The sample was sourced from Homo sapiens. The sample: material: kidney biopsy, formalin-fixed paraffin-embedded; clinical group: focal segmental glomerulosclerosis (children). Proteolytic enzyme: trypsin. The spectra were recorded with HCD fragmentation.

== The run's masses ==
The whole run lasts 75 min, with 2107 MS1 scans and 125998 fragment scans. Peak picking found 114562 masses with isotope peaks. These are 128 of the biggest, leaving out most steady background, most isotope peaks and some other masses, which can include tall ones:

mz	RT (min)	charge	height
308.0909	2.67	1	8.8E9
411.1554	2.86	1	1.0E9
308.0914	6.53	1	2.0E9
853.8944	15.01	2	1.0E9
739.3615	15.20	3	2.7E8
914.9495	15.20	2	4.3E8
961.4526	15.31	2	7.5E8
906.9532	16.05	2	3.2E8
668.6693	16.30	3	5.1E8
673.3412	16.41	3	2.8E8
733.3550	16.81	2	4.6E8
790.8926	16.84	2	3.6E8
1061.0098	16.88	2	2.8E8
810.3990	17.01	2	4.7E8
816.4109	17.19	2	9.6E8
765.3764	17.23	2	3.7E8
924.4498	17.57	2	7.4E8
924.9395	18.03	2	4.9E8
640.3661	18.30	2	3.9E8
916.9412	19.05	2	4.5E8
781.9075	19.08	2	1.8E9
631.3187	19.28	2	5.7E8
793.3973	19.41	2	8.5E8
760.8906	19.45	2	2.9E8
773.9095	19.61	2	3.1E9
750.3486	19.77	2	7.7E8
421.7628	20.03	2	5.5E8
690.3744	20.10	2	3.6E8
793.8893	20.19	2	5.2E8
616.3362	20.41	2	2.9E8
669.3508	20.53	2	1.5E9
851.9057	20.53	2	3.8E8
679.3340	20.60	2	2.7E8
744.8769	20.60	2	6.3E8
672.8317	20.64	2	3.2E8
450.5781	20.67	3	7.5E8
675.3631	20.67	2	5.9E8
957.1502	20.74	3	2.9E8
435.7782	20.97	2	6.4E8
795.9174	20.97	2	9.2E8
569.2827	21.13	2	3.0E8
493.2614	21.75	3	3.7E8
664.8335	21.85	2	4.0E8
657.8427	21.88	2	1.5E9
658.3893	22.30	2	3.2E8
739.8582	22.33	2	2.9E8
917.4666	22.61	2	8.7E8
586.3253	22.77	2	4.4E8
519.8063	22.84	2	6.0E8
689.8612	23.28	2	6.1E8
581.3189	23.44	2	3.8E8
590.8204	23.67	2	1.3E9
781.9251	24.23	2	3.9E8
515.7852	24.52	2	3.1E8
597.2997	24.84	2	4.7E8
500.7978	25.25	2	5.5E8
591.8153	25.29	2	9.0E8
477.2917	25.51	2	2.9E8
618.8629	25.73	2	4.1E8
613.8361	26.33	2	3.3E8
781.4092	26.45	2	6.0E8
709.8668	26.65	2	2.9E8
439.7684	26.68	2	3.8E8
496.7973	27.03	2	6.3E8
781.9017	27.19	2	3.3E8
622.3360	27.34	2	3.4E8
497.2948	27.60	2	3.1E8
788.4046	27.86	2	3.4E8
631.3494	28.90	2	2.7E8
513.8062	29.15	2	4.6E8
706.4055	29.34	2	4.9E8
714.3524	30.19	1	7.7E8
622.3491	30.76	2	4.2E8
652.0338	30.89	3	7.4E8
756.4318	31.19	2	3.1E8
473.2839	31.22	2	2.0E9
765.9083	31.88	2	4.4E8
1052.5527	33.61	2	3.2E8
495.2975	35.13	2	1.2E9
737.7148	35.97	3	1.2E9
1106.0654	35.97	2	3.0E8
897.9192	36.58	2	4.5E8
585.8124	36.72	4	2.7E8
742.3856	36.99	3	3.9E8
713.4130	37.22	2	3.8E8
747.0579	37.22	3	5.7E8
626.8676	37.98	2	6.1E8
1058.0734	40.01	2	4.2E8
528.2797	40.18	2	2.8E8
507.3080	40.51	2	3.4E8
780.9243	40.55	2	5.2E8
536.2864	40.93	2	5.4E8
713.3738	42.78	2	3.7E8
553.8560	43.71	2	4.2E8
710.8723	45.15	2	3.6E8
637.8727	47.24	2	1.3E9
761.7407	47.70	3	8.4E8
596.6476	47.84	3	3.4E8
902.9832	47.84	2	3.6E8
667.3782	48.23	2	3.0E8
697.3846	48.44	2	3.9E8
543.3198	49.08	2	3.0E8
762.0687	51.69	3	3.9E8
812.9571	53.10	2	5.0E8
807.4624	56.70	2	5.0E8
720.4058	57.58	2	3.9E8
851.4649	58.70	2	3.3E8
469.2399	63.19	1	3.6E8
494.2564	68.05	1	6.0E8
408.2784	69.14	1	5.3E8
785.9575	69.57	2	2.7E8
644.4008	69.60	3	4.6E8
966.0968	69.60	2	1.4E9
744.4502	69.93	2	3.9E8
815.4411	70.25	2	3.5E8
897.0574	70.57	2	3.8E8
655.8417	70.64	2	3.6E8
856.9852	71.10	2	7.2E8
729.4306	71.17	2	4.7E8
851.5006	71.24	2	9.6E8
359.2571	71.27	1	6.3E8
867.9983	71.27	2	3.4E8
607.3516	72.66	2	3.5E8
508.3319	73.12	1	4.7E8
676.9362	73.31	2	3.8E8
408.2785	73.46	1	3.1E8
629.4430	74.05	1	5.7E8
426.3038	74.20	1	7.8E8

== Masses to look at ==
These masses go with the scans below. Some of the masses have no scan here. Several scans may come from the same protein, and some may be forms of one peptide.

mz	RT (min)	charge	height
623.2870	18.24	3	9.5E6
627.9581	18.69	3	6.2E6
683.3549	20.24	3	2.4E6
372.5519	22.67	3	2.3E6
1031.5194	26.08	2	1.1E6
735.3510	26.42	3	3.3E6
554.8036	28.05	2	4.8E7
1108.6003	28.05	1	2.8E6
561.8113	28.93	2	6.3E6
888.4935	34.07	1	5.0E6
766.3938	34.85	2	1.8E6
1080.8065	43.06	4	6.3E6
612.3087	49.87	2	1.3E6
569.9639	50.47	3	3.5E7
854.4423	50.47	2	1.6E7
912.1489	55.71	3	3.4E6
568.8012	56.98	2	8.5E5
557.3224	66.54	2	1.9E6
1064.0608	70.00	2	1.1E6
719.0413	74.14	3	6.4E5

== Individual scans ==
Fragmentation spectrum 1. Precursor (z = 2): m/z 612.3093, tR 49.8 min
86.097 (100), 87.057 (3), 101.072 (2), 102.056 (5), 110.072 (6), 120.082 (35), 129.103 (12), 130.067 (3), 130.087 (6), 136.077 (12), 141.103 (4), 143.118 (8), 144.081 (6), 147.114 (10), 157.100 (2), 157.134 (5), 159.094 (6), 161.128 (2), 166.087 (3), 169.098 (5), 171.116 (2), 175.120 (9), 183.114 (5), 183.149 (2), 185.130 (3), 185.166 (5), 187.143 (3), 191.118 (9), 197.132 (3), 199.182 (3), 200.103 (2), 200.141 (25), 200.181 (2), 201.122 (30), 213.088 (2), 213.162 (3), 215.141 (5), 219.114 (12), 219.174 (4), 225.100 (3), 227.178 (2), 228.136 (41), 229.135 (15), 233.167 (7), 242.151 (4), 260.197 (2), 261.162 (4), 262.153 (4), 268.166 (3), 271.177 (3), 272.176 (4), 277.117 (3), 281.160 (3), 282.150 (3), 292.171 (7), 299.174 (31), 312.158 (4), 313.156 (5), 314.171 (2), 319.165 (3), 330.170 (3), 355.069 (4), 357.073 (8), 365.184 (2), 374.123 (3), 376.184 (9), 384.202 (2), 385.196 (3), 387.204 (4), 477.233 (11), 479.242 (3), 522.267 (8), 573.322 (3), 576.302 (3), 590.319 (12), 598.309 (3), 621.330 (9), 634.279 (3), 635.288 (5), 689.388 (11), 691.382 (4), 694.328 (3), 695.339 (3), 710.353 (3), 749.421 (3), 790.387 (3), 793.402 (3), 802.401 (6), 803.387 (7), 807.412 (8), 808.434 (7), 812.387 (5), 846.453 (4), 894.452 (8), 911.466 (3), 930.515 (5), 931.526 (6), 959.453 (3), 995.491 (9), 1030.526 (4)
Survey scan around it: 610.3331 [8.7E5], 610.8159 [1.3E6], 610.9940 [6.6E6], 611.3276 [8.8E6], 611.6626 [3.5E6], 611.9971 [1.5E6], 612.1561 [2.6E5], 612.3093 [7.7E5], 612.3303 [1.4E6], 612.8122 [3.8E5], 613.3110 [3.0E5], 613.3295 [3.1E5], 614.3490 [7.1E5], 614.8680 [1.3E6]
Fragment annotation:
86.097 imm(L/I)
201.122 a2
129.103 y1-18
147.114 y1
995.491 y8
621.330 y5
894.452 y7
807.412 y6
522.267 y4
803.387 b7
159.094 imm(W)
130.087 y1-17
312.158 b3-18
387.204 int(WVT)
330.170 b3
790.387 y6-17
Candidate peptides:
#1 DLTSWVTE(me)MK | doubtful, 35%
#2 DLTSWVTEMK(me) | doubtful, 10%
The doubt is over which residue is modified.
Protein: Spectrin alpha chain, non-erythrocytic 1 (SPTAN1, Q13813), if the peptide is right

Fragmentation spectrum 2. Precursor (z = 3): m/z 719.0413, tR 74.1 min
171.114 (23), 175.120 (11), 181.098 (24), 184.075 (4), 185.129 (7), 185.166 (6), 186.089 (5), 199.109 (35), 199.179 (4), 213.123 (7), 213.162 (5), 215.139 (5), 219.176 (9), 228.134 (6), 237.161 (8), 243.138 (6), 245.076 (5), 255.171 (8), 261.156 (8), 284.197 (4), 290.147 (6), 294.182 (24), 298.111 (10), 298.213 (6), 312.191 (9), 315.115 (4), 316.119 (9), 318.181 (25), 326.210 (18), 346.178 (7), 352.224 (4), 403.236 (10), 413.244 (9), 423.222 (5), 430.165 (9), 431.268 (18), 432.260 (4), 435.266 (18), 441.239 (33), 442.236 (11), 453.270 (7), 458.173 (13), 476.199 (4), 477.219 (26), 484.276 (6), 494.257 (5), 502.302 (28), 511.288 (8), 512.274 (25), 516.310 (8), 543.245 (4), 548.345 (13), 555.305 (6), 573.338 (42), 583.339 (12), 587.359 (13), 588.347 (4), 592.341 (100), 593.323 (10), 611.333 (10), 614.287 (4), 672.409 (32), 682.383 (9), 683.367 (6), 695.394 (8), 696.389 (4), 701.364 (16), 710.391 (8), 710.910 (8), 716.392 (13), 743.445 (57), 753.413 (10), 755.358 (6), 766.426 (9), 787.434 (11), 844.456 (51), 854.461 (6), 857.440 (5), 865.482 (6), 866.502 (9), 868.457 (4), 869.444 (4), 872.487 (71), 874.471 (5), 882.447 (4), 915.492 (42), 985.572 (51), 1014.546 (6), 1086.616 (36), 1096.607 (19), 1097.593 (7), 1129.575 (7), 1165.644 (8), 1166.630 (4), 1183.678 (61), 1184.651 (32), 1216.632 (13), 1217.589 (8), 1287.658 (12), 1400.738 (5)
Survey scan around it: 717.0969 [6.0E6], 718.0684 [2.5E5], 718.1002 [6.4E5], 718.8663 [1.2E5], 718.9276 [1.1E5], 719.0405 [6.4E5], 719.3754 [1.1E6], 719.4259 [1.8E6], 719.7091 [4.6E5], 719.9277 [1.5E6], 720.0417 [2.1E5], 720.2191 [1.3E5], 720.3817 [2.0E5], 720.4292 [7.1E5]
Fragment annotation:
844.456 y8
915.492 y9
294.182 y5^2
326.210 b3
716.392 y6
1216.632 y12
587.359 y5
1287.658 y13
175.120 y1
787.434 y7
403.236 y3
413.244 int(ALLD)
511.288 b5
516.310 y4
185.129 a2
1129.575 y11
213.123 b2
298.213 a3
1014.546 y10
228.134 int(VAG)
755.358 b7
290.147 y2
1400.738 y14
494.257 b5-17
423.222 b4-17
868.457 b8
Candidate peptides:
#1 (fo)-ALINADELASDVAGAEALLDR | leaning, 70%
Protein: Spectrin alpha chain, non-erythrocytic 1 (SPTAN1, Q13813), if the peptide is right

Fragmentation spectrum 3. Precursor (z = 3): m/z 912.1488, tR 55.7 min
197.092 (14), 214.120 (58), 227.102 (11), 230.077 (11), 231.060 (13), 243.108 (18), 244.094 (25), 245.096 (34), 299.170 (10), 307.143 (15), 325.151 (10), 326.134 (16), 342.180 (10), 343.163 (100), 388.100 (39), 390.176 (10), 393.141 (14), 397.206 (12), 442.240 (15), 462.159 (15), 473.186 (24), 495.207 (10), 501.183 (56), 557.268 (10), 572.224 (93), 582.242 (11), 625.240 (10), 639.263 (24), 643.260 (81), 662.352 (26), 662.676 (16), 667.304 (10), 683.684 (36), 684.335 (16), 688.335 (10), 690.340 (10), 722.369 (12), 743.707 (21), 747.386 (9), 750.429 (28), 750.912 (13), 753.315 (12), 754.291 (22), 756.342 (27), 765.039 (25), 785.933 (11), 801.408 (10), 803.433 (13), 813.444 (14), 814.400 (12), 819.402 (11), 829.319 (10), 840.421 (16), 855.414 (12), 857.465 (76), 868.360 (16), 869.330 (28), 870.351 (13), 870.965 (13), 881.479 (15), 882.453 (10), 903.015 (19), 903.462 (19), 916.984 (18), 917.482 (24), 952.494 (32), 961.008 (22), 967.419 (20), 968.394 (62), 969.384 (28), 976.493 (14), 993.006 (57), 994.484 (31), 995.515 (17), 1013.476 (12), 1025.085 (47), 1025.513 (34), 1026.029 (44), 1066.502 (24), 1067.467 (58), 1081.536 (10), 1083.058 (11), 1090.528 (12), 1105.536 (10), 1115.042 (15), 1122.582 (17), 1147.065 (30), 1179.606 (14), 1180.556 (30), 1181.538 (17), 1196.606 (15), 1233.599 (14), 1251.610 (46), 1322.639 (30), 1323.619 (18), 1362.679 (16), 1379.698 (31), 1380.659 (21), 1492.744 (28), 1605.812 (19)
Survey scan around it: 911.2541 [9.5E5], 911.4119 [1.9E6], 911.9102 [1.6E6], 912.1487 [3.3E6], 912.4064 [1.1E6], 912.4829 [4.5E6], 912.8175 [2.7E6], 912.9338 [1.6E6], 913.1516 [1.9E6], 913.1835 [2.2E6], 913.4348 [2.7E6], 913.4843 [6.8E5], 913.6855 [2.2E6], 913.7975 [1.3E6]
Fragment annotation:
343.163 b3
857.465 y7
214.120 b2
1251.610 y10
1026.029 y17^2
952.494 y16^2
1379.698 y11
1492.744 y12
917.482 y15^2+i
916.984 y15^2
1122.582 y9
326.134 b3-17
1362.679 y11-17
840.421 y7-17
684.335 b6
881.479 y14^2
1196.606 y20^2
197.092 b2-17
976.493 y8-18
1233.599 y10-18
870.965 b15^2
803.433 y13^2
342.180 int(VNQ)
390.176 int(NQF)
1105.536 y9-17
299.170 int(AAK(fo))
667.304 b6-17
325.151 b3-18
690.340 y11^2
Candidate peptides:
#1 VNEVNQFAAK(fo)LIQEQHPEEELIK | fairly confident, 90%
Protein: Spectrin alpha chain, non-erythrocytic 1 (SPTAN1, Q13813)

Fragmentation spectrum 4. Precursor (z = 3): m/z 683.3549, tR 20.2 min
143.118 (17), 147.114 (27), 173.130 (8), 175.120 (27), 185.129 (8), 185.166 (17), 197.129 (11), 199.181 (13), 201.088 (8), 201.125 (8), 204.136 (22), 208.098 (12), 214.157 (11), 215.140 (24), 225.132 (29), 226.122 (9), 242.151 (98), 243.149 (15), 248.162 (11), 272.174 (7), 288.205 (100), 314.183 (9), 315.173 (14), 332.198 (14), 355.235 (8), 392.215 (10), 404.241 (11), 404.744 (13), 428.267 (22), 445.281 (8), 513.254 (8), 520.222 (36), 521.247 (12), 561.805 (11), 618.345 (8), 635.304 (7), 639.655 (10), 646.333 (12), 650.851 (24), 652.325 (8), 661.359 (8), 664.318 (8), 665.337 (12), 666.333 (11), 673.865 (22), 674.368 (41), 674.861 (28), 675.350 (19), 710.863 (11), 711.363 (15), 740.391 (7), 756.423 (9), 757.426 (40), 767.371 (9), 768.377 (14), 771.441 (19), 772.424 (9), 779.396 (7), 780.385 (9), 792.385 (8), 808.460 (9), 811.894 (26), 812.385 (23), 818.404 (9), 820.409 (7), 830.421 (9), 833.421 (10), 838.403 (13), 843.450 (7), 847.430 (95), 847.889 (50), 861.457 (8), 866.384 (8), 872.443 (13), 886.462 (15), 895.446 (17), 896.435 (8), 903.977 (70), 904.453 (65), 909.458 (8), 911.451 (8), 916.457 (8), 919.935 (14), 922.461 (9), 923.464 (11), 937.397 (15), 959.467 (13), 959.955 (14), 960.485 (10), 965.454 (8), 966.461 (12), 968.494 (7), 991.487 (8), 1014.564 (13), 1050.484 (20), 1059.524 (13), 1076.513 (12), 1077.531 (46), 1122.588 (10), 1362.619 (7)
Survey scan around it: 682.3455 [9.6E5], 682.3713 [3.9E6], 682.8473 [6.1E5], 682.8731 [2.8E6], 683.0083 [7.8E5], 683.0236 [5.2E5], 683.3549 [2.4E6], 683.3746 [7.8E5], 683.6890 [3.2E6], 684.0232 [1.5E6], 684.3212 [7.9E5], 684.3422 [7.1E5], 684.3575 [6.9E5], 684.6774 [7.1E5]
Fragment annotation: nothing assigned
Candidate peptides: unassigned

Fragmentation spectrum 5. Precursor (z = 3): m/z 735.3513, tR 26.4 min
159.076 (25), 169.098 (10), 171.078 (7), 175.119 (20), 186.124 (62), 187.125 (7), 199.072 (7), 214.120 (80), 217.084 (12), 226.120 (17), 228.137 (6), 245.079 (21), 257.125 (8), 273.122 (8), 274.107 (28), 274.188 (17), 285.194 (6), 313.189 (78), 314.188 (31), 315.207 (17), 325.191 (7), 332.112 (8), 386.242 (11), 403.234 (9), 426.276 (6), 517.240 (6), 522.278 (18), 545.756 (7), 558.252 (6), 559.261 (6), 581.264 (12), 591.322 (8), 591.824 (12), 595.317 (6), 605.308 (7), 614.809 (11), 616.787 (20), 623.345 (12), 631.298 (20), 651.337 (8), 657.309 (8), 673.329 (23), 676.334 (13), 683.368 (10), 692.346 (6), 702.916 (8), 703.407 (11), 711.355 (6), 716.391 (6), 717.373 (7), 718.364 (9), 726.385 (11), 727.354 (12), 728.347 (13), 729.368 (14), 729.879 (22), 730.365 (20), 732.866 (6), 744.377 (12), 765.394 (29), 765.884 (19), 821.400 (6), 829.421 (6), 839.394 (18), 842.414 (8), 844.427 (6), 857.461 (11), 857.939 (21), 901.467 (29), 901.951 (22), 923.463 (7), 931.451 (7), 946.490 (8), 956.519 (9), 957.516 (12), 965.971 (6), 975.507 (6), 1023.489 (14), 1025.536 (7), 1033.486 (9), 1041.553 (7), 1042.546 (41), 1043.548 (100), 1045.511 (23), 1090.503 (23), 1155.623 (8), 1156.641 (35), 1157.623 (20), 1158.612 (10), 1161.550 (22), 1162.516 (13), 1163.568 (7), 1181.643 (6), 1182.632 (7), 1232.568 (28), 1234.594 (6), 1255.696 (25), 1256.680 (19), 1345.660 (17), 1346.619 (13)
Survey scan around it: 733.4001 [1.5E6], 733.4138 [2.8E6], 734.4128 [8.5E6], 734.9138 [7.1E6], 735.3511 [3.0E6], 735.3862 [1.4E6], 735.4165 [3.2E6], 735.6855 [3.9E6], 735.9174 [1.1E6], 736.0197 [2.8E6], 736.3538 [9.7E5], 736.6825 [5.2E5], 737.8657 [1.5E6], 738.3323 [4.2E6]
Fragment annotation:
313.189 int(QAL)
765.394 y14^2
901.467 y17^2
274.107 b3
1232.568 y11
159.076 b2
1090.503 y9
673.329 y12^2
1161.550 y10
729.879 y13^2
857.939 y16^2
175.119 y1
616.787 y11^2
839.394 y7
1345.660 y12
274.188 y2
1023.489 y19^2
676.334 y6
581.264 y10^2
1033.486 y8
403.234 y3
332.112 int(DES)
257.125 int(GQA)
273.122 int(SGQ)
545.756 y9^2
821.400 y7-18
965.971 y18^2
829.421 y15^2
426.276 int(QALL)
517.240 y8^2
Candidate peptides:
#1 SADESGQALLAAGH(cam)YASDEVR | fairly confident, 90%
Protein: Spectrin alpha chain, non-erythrocytic 1 (SPTAN1, Q13813)

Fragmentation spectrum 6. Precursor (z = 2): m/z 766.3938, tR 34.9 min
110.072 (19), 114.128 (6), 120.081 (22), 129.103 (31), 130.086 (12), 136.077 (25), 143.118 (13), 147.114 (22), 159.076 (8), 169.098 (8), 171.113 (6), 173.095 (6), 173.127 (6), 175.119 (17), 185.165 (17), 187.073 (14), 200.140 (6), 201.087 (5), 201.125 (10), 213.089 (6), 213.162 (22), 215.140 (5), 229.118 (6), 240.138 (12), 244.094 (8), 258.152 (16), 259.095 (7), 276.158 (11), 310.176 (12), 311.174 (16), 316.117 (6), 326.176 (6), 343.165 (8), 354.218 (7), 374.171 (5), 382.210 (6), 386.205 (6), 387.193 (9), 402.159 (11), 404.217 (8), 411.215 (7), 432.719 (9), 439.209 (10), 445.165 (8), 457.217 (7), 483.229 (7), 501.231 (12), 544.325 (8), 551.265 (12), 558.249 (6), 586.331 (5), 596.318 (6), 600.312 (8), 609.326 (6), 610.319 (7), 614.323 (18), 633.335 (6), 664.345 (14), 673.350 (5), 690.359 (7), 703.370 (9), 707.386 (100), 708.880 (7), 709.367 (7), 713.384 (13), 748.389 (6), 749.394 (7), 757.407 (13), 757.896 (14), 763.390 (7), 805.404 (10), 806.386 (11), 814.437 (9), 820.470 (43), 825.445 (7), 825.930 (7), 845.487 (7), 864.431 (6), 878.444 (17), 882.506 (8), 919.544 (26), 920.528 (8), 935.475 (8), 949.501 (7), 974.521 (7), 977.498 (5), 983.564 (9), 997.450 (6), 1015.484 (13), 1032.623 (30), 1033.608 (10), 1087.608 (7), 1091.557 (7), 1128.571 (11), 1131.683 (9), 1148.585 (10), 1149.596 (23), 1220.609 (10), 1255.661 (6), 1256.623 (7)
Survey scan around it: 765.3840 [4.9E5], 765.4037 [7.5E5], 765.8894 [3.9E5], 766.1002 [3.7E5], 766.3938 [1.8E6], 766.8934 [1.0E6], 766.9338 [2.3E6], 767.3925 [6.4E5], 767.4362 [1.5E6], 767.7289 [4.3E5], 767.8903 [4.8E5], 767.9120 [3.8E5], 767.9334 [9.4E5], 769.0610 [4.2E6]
Fragment annotation:
129.103 y1-18
147.114 y1
258.152 y2-18
187.073 b2
664.345 y10-18^2
1015.484 b8
130.086 y1-17
1128.571 b9
276.158 y2
703.370 y5
387.193 y3-17
159.076 a2
544.325 y8^2
445.165 b4
600.312 y9-17^2
404.217 y3
974.521 y7
1256.623 b10
708.880 y11^2
1087.608 y8
845.487 y6
997.450 b8-18
558.249 b5
386.205 y3-18
316.117 b3
673.350 y10^2
Candidate peptides:
#1 DAEELEK(me)WIQEK | fairly confident, 85%
Protein: Spectrin alpha chain, non-erythrocytic 1 (SPTAN1, Q13813)

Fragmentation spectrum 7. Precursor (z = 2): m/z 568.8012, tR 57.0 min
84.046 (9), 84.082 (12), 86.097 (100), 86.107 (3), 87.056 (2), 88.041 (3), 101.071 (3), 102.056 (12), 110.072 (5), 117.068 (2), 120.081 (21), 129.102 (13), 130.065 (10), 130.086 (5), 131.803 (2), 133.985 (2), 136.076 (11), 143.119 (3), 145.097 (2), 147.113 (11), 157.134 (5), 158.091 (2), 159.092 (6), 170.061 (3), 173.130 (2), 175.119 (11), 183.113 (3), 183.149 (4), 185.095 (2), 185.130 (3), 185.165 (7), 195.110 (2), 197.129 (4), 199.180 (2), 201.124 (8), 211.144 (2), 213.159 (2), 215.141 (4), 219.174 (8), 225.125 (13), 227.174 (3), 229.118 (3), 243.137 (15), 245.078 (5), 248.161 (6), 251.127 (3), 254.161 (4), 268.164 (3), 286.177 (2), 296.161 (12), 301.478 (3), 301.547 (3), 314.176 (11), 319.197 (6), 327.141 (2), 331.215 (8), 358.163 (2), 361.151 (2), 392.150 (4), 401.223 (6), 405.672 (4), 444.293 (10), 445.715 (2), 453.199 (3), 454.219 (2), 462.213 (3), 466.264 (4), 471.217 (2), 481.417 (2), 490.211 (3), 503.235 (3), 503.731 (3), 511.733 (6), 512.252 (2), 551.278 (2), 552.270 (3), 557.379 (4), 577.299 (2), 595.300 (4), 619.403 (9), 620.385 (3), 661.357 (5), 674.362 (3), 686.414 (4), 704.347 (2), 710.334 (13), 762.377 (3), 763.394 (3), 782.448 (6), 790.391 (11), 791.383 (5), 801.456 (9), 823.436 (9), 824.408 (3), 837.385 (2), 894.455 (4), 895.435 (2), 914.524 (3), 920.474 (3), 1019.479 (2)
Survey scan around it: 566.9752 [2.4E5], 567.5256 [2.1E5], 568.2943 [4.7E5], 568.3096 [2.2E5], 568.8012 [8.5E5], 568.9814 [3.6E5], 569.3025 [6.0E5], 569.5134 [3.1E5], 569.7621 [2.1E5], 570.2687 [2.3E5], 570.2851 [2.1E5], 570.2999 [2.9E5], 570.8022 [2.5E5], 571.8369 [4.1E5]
Fragment annotation:
86.097 imm(L/I)
120.081 imm(F)
243.137 b2
225.125 b2-18
710.334 y6
129.102 y1-18
84.082 imm(K-17)
296.161 b3-18
102.056 imm(E)
314.176 b3
147.113 y1
823.436 y7
84.046 imm(E-18)
201.124 int(LD-28)
248.161 y2
319.197 y3
130.086 y1-17
245.078 int(DE)
157.134 int(AL-28)
215.141 a2
466.264 y4
595.300 y5
894.455 y8
185.130 int(AL)
229.118 int(LD)
88.041 imm(D)
577.299 y5-18
286.177 a3
358.163 int(LDE)
Candidate peptides:
#1 (fo)-ITALDEFATK | fairly confident, 85%
#2 IT(fo)ALDEFATK | doubtful, 5%
The doubt is over which residue is modified.
Protein: Spectrin alpha chain, non-erythrocytic 1 (SPTAN1, Q13813)

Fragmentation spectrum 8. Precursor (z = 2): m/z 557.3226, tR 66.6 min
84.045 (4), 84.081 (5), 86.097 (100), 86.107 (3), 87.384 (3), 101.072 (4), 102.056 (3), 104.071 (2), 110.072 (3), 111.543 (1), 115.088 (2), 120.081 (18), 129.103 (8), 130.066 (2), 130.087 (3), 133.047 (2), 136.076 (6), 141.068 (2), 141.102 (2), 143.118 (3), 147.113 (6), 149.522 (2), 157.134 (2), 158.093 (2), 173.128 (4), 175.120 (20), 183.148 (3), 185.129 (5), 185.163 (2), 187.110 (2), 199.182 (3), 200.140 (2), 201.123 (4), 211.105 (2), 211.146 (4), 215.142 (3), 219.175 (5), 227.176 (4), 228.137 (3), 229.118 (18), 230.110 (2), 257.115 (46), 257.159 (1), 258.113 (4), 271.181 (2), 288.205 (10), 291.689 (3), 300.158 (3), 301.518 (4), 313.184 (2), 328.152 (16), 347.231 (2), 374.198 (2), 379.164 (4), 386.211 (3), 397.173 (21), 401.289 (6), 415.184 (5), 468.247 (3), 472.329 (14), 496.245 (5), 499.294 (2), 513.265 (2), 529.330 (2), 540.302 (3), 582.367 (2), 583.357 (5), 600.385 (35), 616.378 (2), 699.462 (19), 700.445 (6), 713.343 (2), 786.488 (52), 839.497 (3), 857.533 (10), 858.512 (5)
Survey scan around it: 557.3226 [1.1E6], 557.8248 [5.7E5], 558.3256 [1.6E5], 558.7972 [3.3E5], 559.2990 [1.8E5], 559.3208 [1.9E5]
Fragment annotation:
86.097 imm(L/I)
786.488 y7
257.115 b2
600.385 y5
397.173 b4-18
175.120 y1
699.462 y6
229.118 a2
328.152 b3
472.329 y4
857.533 y8
288.205 y2
401.289 y3
583.357 y5-17
496.245 b5-18
415.184 b4
185.129 int(LA)
84.045 imm(Q-17)
101.072 imm(Q)
227.176 int(LL)
199.182 int(LL-28)
300.158 a3
228.137 int(VQ)
271.181 y2-17
158.093 y1-17
200.140 int(VQ-28)
157.134 int(LA-28)
187.110 int(SV)
Candidate peptides:
#1 (fo)-DLASVQALLR | fairly confident, 90%
Protein: Spectrin alpha chain, non-erythrocytic 1 (SPTAN1, Q13813)

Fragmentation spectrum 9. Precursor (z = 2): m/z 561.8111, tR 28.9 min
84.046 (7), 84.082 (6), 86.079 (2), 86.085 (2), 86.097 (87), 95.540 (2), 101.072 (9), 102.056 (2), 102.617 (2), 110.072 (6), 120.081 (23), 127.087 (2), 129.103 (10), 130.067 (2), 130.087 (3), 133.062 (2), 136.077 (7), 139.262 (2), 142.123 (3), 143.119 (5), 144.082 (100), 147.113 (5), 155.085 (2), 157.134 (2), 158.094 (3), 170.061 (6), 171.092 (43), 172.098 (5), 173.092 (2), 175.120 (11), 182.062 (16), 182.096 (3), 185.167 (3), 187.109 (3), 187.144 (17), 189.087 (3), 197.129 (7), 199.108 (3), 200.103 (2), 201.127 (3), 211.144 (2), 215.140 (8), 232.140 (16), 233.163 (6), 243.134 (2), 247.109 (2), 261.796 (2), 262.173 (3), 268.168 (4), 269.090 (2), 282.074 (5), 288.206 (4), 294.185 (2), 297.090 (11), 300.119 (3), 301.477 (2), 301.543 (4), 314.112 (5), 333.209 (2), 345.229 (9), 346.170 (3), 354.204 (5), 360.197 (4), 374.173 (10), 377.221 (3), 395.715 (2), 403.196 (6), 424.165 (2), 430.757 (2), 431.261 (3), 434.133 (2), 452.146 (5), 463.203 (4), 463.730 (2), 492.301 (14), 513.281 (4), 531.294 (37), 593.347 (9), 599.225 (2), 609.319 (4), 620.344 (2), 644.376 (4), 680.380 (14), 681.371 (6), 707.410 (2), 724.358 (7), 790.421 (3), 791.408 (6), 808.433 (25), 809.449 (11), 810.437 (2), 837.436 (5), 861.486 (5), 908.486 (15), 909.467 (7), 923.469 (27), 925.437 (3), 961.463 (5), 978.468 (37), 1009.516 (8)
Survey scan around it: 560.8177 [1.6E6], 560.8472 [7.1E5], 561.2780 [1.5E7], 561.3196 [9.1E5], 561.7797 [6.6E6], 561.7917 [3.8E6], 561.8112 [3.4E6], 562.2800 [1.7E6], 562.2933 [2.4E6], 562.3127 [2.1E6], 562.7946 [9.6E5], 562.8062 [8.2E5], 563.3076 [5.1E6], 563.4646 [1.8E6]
Fragment annotation: nothing assigned
Candidate peptides: no peptide assigned

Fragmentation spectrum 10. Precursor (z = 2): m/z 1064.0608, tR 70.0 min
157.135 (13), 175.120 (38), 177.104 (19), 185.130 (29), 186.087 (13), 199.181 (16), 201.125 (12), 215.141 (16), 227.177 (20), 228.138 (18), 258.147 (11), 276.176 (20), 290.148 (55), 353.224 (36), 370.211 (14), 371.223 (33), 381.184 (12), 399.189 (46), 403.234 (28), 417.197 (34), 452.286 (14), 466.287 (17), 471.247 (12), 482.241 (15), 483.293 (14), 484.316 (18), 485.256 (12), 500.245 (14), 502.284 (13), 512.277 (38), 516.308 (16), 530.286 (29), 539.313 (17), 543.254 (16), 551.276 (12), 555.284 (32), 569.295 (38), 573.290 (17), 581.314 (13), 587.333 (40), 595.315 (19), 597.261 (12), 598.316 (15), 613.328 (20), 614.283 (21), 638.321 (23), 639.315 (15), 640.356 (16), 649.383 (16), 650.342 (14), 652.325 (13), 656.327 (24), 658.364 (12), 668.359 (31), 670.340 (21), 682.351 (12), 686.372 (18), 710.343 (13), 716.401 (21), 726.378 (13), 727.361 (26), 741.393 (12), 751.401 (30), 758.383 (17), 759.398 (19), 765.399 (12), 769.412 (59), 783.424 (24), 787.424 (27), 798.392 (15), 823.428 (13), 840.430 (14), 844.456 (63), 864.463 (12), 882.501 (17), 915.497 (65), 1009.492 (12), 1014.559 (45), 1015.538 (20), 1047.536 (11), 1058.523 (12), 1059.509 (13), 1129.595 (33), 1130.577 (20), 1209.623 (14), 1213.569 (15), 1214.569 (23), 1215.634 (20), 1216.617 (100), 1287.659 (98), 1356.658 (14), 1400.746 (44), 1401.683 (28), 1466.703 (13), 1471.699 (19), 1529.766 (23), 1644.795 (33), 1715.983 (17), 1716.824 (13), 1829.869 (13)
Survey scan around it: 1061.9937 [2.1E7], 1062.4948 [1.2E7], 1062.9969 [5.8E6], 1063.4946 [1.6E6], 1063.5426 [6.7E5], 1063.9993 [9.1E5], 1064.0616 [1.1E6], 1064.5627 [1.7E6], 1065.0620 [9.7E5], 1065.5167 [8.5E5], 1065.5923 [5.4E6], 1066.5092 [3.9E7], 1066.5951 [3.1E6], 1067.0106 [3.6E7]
Fragment annotation:
1216.617 y12
1287.659 y13
915.497 y9
844.456 y8
769.412 y7-18
290.148 y2
1014.559 y10
1400.746 y14
175.120 y1
1129.595 y11
1644.795 y16
185.130 b2
403.234 y3
787.424 y7
727.361 b7
1529.766 y15
716.401 y6
516.308 y4
598.316 b6
840.430 b8
483.293 b5
710.343 b7-17
823.428 b8-17
157.135 a2
1829.869 y18
765.399 y15^2
Candidate peptides:
#1 ALINADELASDVAGAEALLDR | confident, 99%
Protein: Spectrin alpha chain, non-erythrocytic 1 (SPTAN1, Q13813)

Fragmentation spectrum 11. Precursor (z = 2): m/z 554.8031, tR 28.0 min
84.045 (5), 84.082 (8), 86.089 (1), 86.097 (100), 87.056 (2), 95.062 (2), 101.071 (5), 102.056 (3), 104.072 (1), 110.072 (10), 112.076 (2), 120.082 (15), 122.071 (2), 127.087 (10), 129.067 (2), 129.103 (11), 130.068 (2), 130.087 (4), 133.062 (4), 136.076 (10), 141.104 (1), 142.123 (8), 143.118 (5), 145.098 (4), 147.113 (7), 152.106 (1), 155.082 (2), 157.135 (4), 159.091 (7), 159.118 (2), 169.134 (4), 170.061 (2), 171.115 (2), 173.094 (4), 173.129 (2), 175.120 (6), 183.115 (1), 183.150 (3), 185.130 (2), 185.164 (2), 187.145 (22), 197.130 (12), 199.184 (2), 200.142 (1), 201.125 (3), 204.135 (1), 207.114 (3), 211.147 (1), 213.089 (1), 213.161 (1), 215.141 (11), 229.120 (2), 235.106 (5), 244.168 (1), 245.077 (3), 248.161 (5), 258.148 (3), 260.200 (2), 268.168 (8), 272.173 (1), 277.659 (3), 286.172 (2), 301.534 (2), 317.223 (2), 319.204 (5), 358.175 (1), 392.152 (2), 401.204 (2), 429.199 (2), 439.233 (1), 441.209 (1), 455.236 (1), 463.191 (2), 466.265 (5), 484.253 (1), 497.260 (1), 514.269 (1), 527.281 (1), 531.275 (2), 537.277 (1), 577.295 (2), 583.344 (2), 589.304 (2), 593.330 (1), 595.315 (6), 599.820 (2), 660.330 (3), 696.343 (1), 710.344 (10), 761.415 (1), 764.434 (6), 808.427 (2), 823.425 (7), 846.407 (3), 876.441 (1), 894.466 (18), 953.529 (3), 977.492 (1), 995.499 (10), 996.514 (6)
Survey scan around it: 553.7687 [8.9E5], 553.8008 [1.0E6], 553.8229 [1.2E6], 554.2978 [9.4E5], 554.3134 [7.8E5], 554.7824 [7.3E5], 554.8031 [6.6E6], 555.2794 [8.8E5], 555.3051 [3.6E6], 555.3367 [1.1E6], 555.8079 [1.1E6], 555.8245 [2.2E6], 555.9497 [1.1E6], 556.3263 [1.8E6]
Against scan 7, this peptide measures about 28.00 Da lighter. Shared peaks include scan 7's y1, y2, y3, y4, y6, y7 and y8. Moved by the same mass: scan 7's b2 to 215.141, b3 to 286.172.
Fragment annotation:
86.097 imm(L/I)
187.145 a2
894.466 y8
120.082 imm(F)
197.130 b2-18
215.141 b2
129.103 y1-18
995.499 y9
710.344 y6
84.082 imm(K-17)
268.168 b3-18
147.113 y1
823.425 y7
595.315 y5
466.265 y4
84.045 imm(E-18)
319.204 y3
248.161 y2
173.094 int(TA)
157.135 int(AL-28)
145.098 int(TA-28)
130.087 y1-17
102.056 imm(E)
245.077 int(DE)
201.125 int(LD-28)
401.204 int(TALD)
185.130 int(AL)
429.199 int(ALDE)
286.172 b3
577.295 y5-18
155.082 int(TA-18)
229.120 int(LD)
977.492 y9-18
876.441 y8-18
Candidate peptides:
#1 ITALDEFATK | confident, 99%
Protein: Spectrin alpha chain, non-erythrocytic 1 (SPTAN1, Q13813)

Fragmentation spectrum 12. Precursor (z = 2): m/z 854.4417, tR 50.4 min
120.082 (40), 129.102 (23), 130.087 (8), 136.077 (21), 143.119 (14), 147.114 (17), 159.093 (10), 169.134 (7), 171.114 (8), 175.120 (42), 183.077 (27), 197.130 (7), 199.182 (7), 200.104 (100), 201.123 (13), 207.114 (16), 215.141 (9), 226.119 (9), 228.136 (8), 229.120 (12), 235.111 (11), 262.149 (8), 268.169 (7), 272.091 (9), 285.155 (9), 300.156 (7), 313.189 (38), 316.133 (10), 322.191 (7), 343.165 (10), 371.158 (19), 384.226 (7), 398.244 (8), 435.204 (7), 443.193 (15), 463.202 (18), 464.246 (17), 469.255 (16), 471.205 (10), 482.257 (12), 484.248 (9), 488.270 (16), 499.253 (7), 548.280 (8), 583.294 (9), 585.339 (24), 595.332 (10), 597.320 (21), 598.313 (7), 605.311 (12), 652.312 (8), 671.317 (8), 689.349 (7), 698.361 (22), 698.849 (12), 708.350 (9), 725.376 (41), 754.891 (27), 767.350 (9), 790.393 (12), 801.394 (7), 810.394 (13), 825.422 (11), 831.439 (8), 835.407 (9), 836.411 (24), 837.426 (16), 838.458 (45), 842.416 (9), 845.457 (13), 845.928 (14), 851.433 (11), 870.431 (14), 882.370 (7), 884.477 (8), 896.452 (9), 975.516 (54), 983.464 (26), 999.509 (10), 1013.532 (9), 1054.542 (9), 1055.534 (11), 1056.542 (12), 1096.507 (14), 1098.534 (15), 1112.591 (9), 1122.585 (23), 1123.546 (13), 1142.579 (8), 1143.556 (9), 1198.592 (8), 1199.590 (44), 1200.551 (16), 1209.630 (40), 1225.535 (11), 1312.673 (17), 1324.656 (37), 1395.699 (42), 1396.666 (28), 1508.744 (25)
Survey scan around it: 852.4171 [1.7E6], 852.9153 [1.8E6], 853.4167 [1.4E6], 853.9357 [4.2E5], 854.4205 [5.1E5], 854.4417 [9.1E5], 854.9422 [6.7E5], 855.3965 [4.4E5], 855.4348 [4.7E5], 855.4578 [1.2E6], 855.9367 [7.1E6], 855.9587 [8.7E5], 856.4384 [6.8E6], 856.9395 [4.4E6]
Fragment annotation:
200.104 b2
975.516 y7
838.458 y6
1395.699 y11
175.120 y1
725.376 y5
120.082 imm(F)
1209.630 y9
313.189 b3
1324.656 y10
183.077 b2-17
754.891 y12^2
1508.744 y12
1122.585 y8
597.320 y4
207.114 int(SF-28)
469.255 y3
488.270 y7^2
845.928 p-17^2
810.394 y13-17^2
605.311 y9^2
235.111 int(SF)
708.350 y5-17
300.156 int(LAD)
384.226 b4
322.191 y2
499.253 b5
689.349 y11-18^2
Candidate peptides:
#1 AQLADSFHLQQFFR | confident, 99%
Protein: Spectrin alpha chain, non-erythrocytic 1 (SPTAN1, Q13813)

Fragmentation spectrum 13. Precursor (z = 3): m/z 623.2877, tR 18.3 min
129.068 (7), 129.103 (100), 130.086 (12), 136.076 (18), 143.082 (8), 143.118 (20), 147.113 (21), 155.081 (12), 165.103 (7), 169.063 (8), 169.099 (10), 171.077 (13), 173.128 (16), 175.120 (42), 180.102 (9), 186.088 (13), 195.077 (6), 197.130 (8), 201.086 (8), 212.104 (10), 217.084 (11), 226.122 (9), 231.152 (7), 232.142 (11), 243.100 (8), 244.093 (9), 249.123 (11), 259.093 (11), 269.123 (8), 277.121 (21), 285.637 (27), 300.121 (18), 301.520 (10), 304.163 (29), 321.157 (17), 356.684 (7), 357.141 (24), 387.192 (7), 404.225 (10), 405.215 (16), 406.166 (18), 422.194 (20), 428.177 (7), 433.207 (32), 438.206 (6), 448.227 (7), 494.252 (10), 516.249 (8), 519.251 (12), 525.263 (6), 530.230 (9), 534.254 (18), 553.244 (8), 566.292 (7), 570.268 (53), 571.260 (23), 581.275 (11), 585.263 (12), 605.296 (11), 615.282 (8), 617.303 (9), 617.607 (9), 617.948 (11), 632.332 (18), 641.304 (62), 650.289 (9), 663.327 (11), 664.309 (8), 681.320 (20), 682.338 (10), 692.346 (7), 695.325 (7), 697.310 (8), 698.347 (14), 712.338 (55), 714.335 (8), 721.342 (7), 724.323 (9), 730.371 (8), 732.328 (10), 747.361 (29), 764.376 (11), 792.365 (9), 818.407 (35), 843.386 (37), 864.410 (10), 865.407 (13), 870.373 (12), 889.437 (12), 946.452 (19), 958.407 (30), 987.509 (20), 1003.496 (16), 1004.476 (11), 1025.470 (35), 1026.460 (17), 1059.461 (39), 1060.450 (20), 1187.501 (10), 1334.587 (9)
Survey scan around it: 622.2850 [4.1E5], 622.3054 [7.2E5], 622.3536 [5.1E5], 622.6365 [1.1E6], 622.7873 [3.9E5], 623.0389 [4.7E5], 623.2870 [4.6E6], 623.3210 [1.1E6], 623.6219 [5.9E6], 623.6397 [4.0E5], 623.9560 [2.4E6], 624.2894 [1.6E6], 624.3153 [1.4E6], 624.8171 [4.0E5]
Fragment annotation:
641.304 y5
712.338 y6
570.268 y4
175.120 y1
1059.461 y9
843.386 y7
1025.470 b8
433.207 y3
958.407 y8
304.163 y2
285.637 y4^2
277.121 y4-17^2
681.320 b5
422.194 y7^2
534.254 b4
406.166 int(FEE)
321.157 y5^2
405.215 b3
585.263 y10-18^2
870.373 y14^2
259.093 int(EE)
663.327 b5-18
217.084 int(TD)
732.328 y12^2
1187.501 y10
617.607 p-17^3
792.365 b6-17
1334.587 y11
530.230 y9^2
553.244 y4-17
664.309 b5-17
516.249 b4-18
143.082 int(AA)
695.325 y6-17
Candidate peptides:
#1 KFEEFQTDMAAHEER | confident, 99%
Protein: Spectrin alpha chain, non-erythrocytic 1 (SPTAN1, Q13813)

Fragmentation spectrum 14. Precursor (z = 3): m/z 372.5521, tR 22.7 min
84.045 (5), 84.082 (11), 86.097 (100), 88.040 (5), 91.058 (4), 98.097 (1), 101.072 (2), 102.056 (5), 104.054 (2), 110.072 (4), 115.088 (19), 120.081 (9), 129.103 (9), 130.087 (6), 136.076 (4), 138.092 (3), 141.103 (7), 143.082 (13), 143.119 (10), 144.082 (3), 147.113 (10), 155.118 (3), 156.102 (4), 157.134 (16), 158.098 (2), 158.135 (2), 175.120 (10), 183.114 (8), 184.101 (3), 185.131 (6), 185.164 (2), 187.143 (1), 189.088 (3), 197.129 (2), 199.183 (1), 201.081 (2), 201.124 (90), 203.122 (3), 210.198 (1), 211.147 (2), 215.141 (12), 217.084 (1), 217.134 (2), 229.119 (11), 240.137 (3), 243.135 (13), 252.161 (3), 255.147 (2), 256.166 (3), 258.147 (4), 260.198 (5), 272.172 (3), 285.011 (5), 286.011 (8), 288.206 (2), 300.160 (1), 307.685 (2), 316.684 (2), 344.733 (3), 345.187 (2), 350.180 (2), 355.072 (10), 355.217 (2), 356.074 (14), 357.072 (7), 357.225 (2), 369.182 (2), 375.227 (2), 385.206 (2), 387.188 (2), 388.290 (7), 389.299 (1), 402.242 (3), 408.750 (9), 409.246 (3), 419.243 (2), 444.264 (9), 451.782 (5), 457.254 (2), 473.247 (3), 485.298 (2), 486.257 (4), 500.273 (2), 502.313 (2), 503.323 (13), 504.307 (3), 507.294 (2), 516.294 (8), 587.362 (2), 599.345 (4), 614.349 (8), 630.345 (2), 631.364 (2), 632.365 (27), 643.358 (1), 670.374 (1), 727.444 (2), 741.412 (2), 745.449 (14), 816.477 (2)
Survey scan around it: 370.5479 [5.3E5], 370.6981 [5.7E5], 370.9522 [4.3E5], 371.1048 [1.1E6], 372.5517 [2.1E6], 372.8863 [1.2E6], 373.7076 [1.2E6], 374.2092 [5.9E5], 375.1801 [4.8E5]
Fragment annotation:
86.097 imm(L/I)
201.124 a2
632.365 y5
115.088 int(AA-28)
157.134 int(LA-28)
745.449 y6
503.323 y4
243.135 int(LE)
143.082 int(AA)
215.141 int(LE-28)
229.119 b2
84.082 imm(K-17)
147.113 y1
129.103 y1-18
408.750 y7^2
444.264 y8^2
614.349 y5-18
388.290 y3
185.131 int(LA)
130.087 y1-17
102.056 imm(E)
88.040 a1
84.045 imm(E-18)
258.147 int(DK(me))
486.257 int(EDK(me)V)
252.161 y4^2
256.166 int(LAA)
816.477 y7
387.188 int(EDK(me))
727.444 y6-18
316.684 y5^2
500.273 int(LEDK(me))
300.160 b3
Candidate peptides:
#1 DLAALEDK(me)VK | tentative, 55%
Protein: Spectrin alpha chain, non-erythrocytic 1 (SPTAN1, Q13813), if the peptide is right

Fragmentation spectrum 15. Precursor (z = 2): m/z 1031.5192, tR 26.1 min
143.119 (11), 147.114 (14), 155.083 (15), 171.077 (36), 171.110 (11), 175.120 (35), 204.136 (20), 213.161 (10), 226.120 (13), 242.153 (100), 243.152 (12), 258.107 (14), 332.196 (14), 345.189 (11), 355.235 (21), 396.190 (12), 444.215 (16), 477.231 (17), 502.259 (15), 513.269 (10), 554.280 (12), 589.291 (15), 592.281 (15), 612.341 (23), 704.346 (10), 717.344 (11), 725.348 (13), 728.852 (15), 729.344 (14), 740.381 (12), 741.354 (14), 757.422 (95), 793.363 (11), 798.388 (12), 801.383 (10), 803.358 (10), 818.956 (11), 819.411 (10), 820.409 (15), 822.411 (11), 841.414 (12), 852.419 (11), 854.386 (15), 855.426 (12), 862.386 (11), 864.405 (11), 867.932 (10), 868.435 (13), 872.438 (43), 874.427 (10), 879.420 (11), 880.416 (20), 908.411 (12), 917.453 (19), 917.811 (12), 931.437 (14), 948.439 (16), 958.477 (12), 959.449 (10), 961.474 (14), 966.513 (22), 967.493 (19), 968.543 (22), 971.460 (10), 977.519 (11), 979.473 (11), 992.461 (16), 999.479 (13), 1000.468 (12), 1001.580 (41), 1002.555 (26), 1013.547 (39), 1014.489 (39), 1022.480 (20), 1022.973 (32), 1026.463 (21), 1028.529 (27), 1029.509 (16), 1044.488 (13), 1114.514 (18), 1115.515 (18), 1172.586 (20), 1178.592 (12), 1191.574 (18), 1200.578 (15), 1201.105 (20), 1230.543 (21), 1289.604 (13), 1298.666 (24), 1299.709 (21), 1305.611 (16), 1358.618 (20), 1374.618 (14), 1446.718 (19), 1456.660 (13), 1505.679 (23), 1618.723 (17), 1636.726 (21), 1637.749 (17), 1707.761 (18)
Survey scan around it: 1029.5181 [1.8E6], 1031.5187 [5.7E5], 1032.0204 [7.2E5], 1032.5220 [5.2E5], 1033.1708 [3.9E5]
Fragment annotation:
242.153 b2
757.422 y7
872.438 y8
1028.529 y9
1636.726 y14
355.235 b3
204.136 y2
1707.761 y15
1618.723 y14-18
1305.611 b11
854.386 y15^2
147.114 y1
332.196 y3
740.381 y7-17
855.426 y8-17
Candidate peptides:
#1 LQIASDENYK(fo)DPTNLQGK | fairly confident, 90%
Protein: Spectrin alpha chain, non-erythrocytic 1 (SPTAN1, Q13813)

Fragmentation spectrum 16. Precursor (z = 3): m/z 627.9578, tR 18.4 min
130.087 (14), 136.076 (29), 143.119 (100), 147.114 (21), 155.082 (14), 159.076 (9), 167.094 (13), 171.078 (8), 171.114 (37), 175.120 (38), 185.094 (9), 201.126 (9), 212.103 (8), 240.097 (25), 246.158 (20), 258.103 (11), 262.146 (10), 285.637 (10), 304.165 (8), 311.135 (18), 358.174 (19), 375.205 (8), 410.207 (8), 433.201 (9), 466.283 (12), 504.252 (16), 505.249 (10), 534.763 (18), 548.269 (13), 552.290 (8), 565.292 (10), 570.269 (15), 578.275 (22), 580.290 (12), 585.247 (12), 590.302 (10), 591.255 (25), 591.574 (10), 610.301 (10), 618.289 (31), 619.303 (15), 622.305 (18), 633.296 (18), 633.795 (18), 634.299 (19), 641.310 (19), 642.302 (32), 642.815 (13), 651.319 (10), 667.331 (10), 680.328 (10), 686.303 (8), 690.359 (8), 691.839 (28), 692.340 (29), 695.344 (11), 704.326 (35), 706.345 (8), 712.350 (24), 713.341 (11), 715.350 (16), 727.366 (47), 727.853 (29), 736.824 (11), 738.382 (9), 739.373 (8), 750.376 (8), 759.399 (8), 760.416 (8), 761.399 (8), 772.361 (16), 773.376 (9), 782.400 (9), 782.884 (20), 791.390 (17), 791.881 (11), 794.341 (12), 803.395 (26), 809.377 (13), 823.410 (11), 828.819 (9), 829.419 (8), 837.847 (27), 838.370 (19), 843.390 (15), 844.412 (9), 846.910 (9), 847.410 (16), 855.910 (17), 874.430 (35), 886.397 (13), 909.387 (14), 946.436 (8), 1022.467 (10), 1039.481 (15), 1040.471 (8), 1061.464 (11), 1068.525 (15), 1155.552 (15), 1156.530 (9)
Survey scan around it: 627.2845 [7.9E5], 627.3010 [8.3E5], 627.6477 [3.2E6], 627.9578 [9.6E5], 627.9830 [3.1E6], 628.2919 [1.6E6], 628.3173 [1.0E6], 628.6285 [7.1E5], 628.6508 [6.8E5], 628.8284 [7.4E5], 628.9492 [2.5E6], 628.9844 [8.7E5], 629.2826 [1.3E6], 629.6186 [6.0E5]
Fragment annotation:
175.120 y1
712.350 y6
641.310 y5
570.269 y4
843.390 y7
1039.481 b8
548.269 b4
585.247 y10-18^2
695.344 b5
823.410 b6
1022.467 b8-17
285.637 y4^2
433.201 y3
304.165 y2
Candidate peptides:
#1 K(me)FEEFQTDMAAHEER | tentative, 40%
Protein: Spectrin alpha chain, non-erythrocytic 1 (SPTAN1, Q13813), if the peptide is right

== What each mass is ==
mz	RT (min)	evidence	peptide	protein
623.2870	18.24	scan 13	KFEEFQTDMAAHEER	SPTAN1
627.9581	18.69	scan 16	K(me)FEEFQTDMAAHEER (only a guess)	SPTAN1, if the peptide is right
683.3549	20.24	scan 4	unknown	-
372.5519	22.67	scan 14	DLAALEDK(me)VK (uncertain)	SPTAN1, if the peptide is right
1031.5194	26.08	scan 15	LQIASDENYK(fo)DPTNLQGK	SPTAN1
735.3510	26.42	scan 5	SADESGQALLAAGH(cam)YASDEVR	SPTAN1
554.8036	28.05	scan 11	ITALDEFATK	SPTAN1
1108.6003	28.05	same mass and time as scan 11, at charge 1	ITALDEFATK	SPTAN1
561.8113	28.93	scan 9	unknown	-
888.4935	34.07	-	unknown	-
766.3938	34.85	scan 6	DAEELEK(me)WIQEK	SPTAN1
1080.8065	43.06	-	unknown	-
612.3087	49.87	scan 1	DLTSWVTE(me)MK (only a guess)	SPTAN1, if the peptide is right
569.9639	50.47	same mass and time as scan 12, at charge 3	AQLADSFHLQQFFR	SPTAN1
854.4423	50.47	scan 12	AQLADSFHLQQFFR	SPTAN1
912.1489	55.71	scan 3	VNEVNQFAAK(fo)LIQEQHPEEELIK	SPTAN1
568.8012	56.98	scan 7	(fo)-ITALDEFATK (site uncertain)	SPTAN1
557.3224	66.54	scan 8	(fo)-DLASVQALLR	SPTAN1
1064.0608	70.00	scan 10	ALINADELASDVAGAEALLDR	SPTAN1
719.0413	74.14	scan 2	(fo)-ALINADELASDVAGAEALLDR (uncertain)	SPTAN1, if the peptide is right

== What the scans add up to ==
- Scans 3, 5, 6, 7, 8, 10, 11, 12, 13 and 15: 9 peptides of Spectrin alpha chain, non-erythrocytic 1 (SPTAN1, Q13813). These scans cover residues 52-81, 190-227, 286-295, 382-402, 419-439, 523-532 and 567-580 of its 2472 residues. Scans 1, 2, 14 and 16 may belong here too.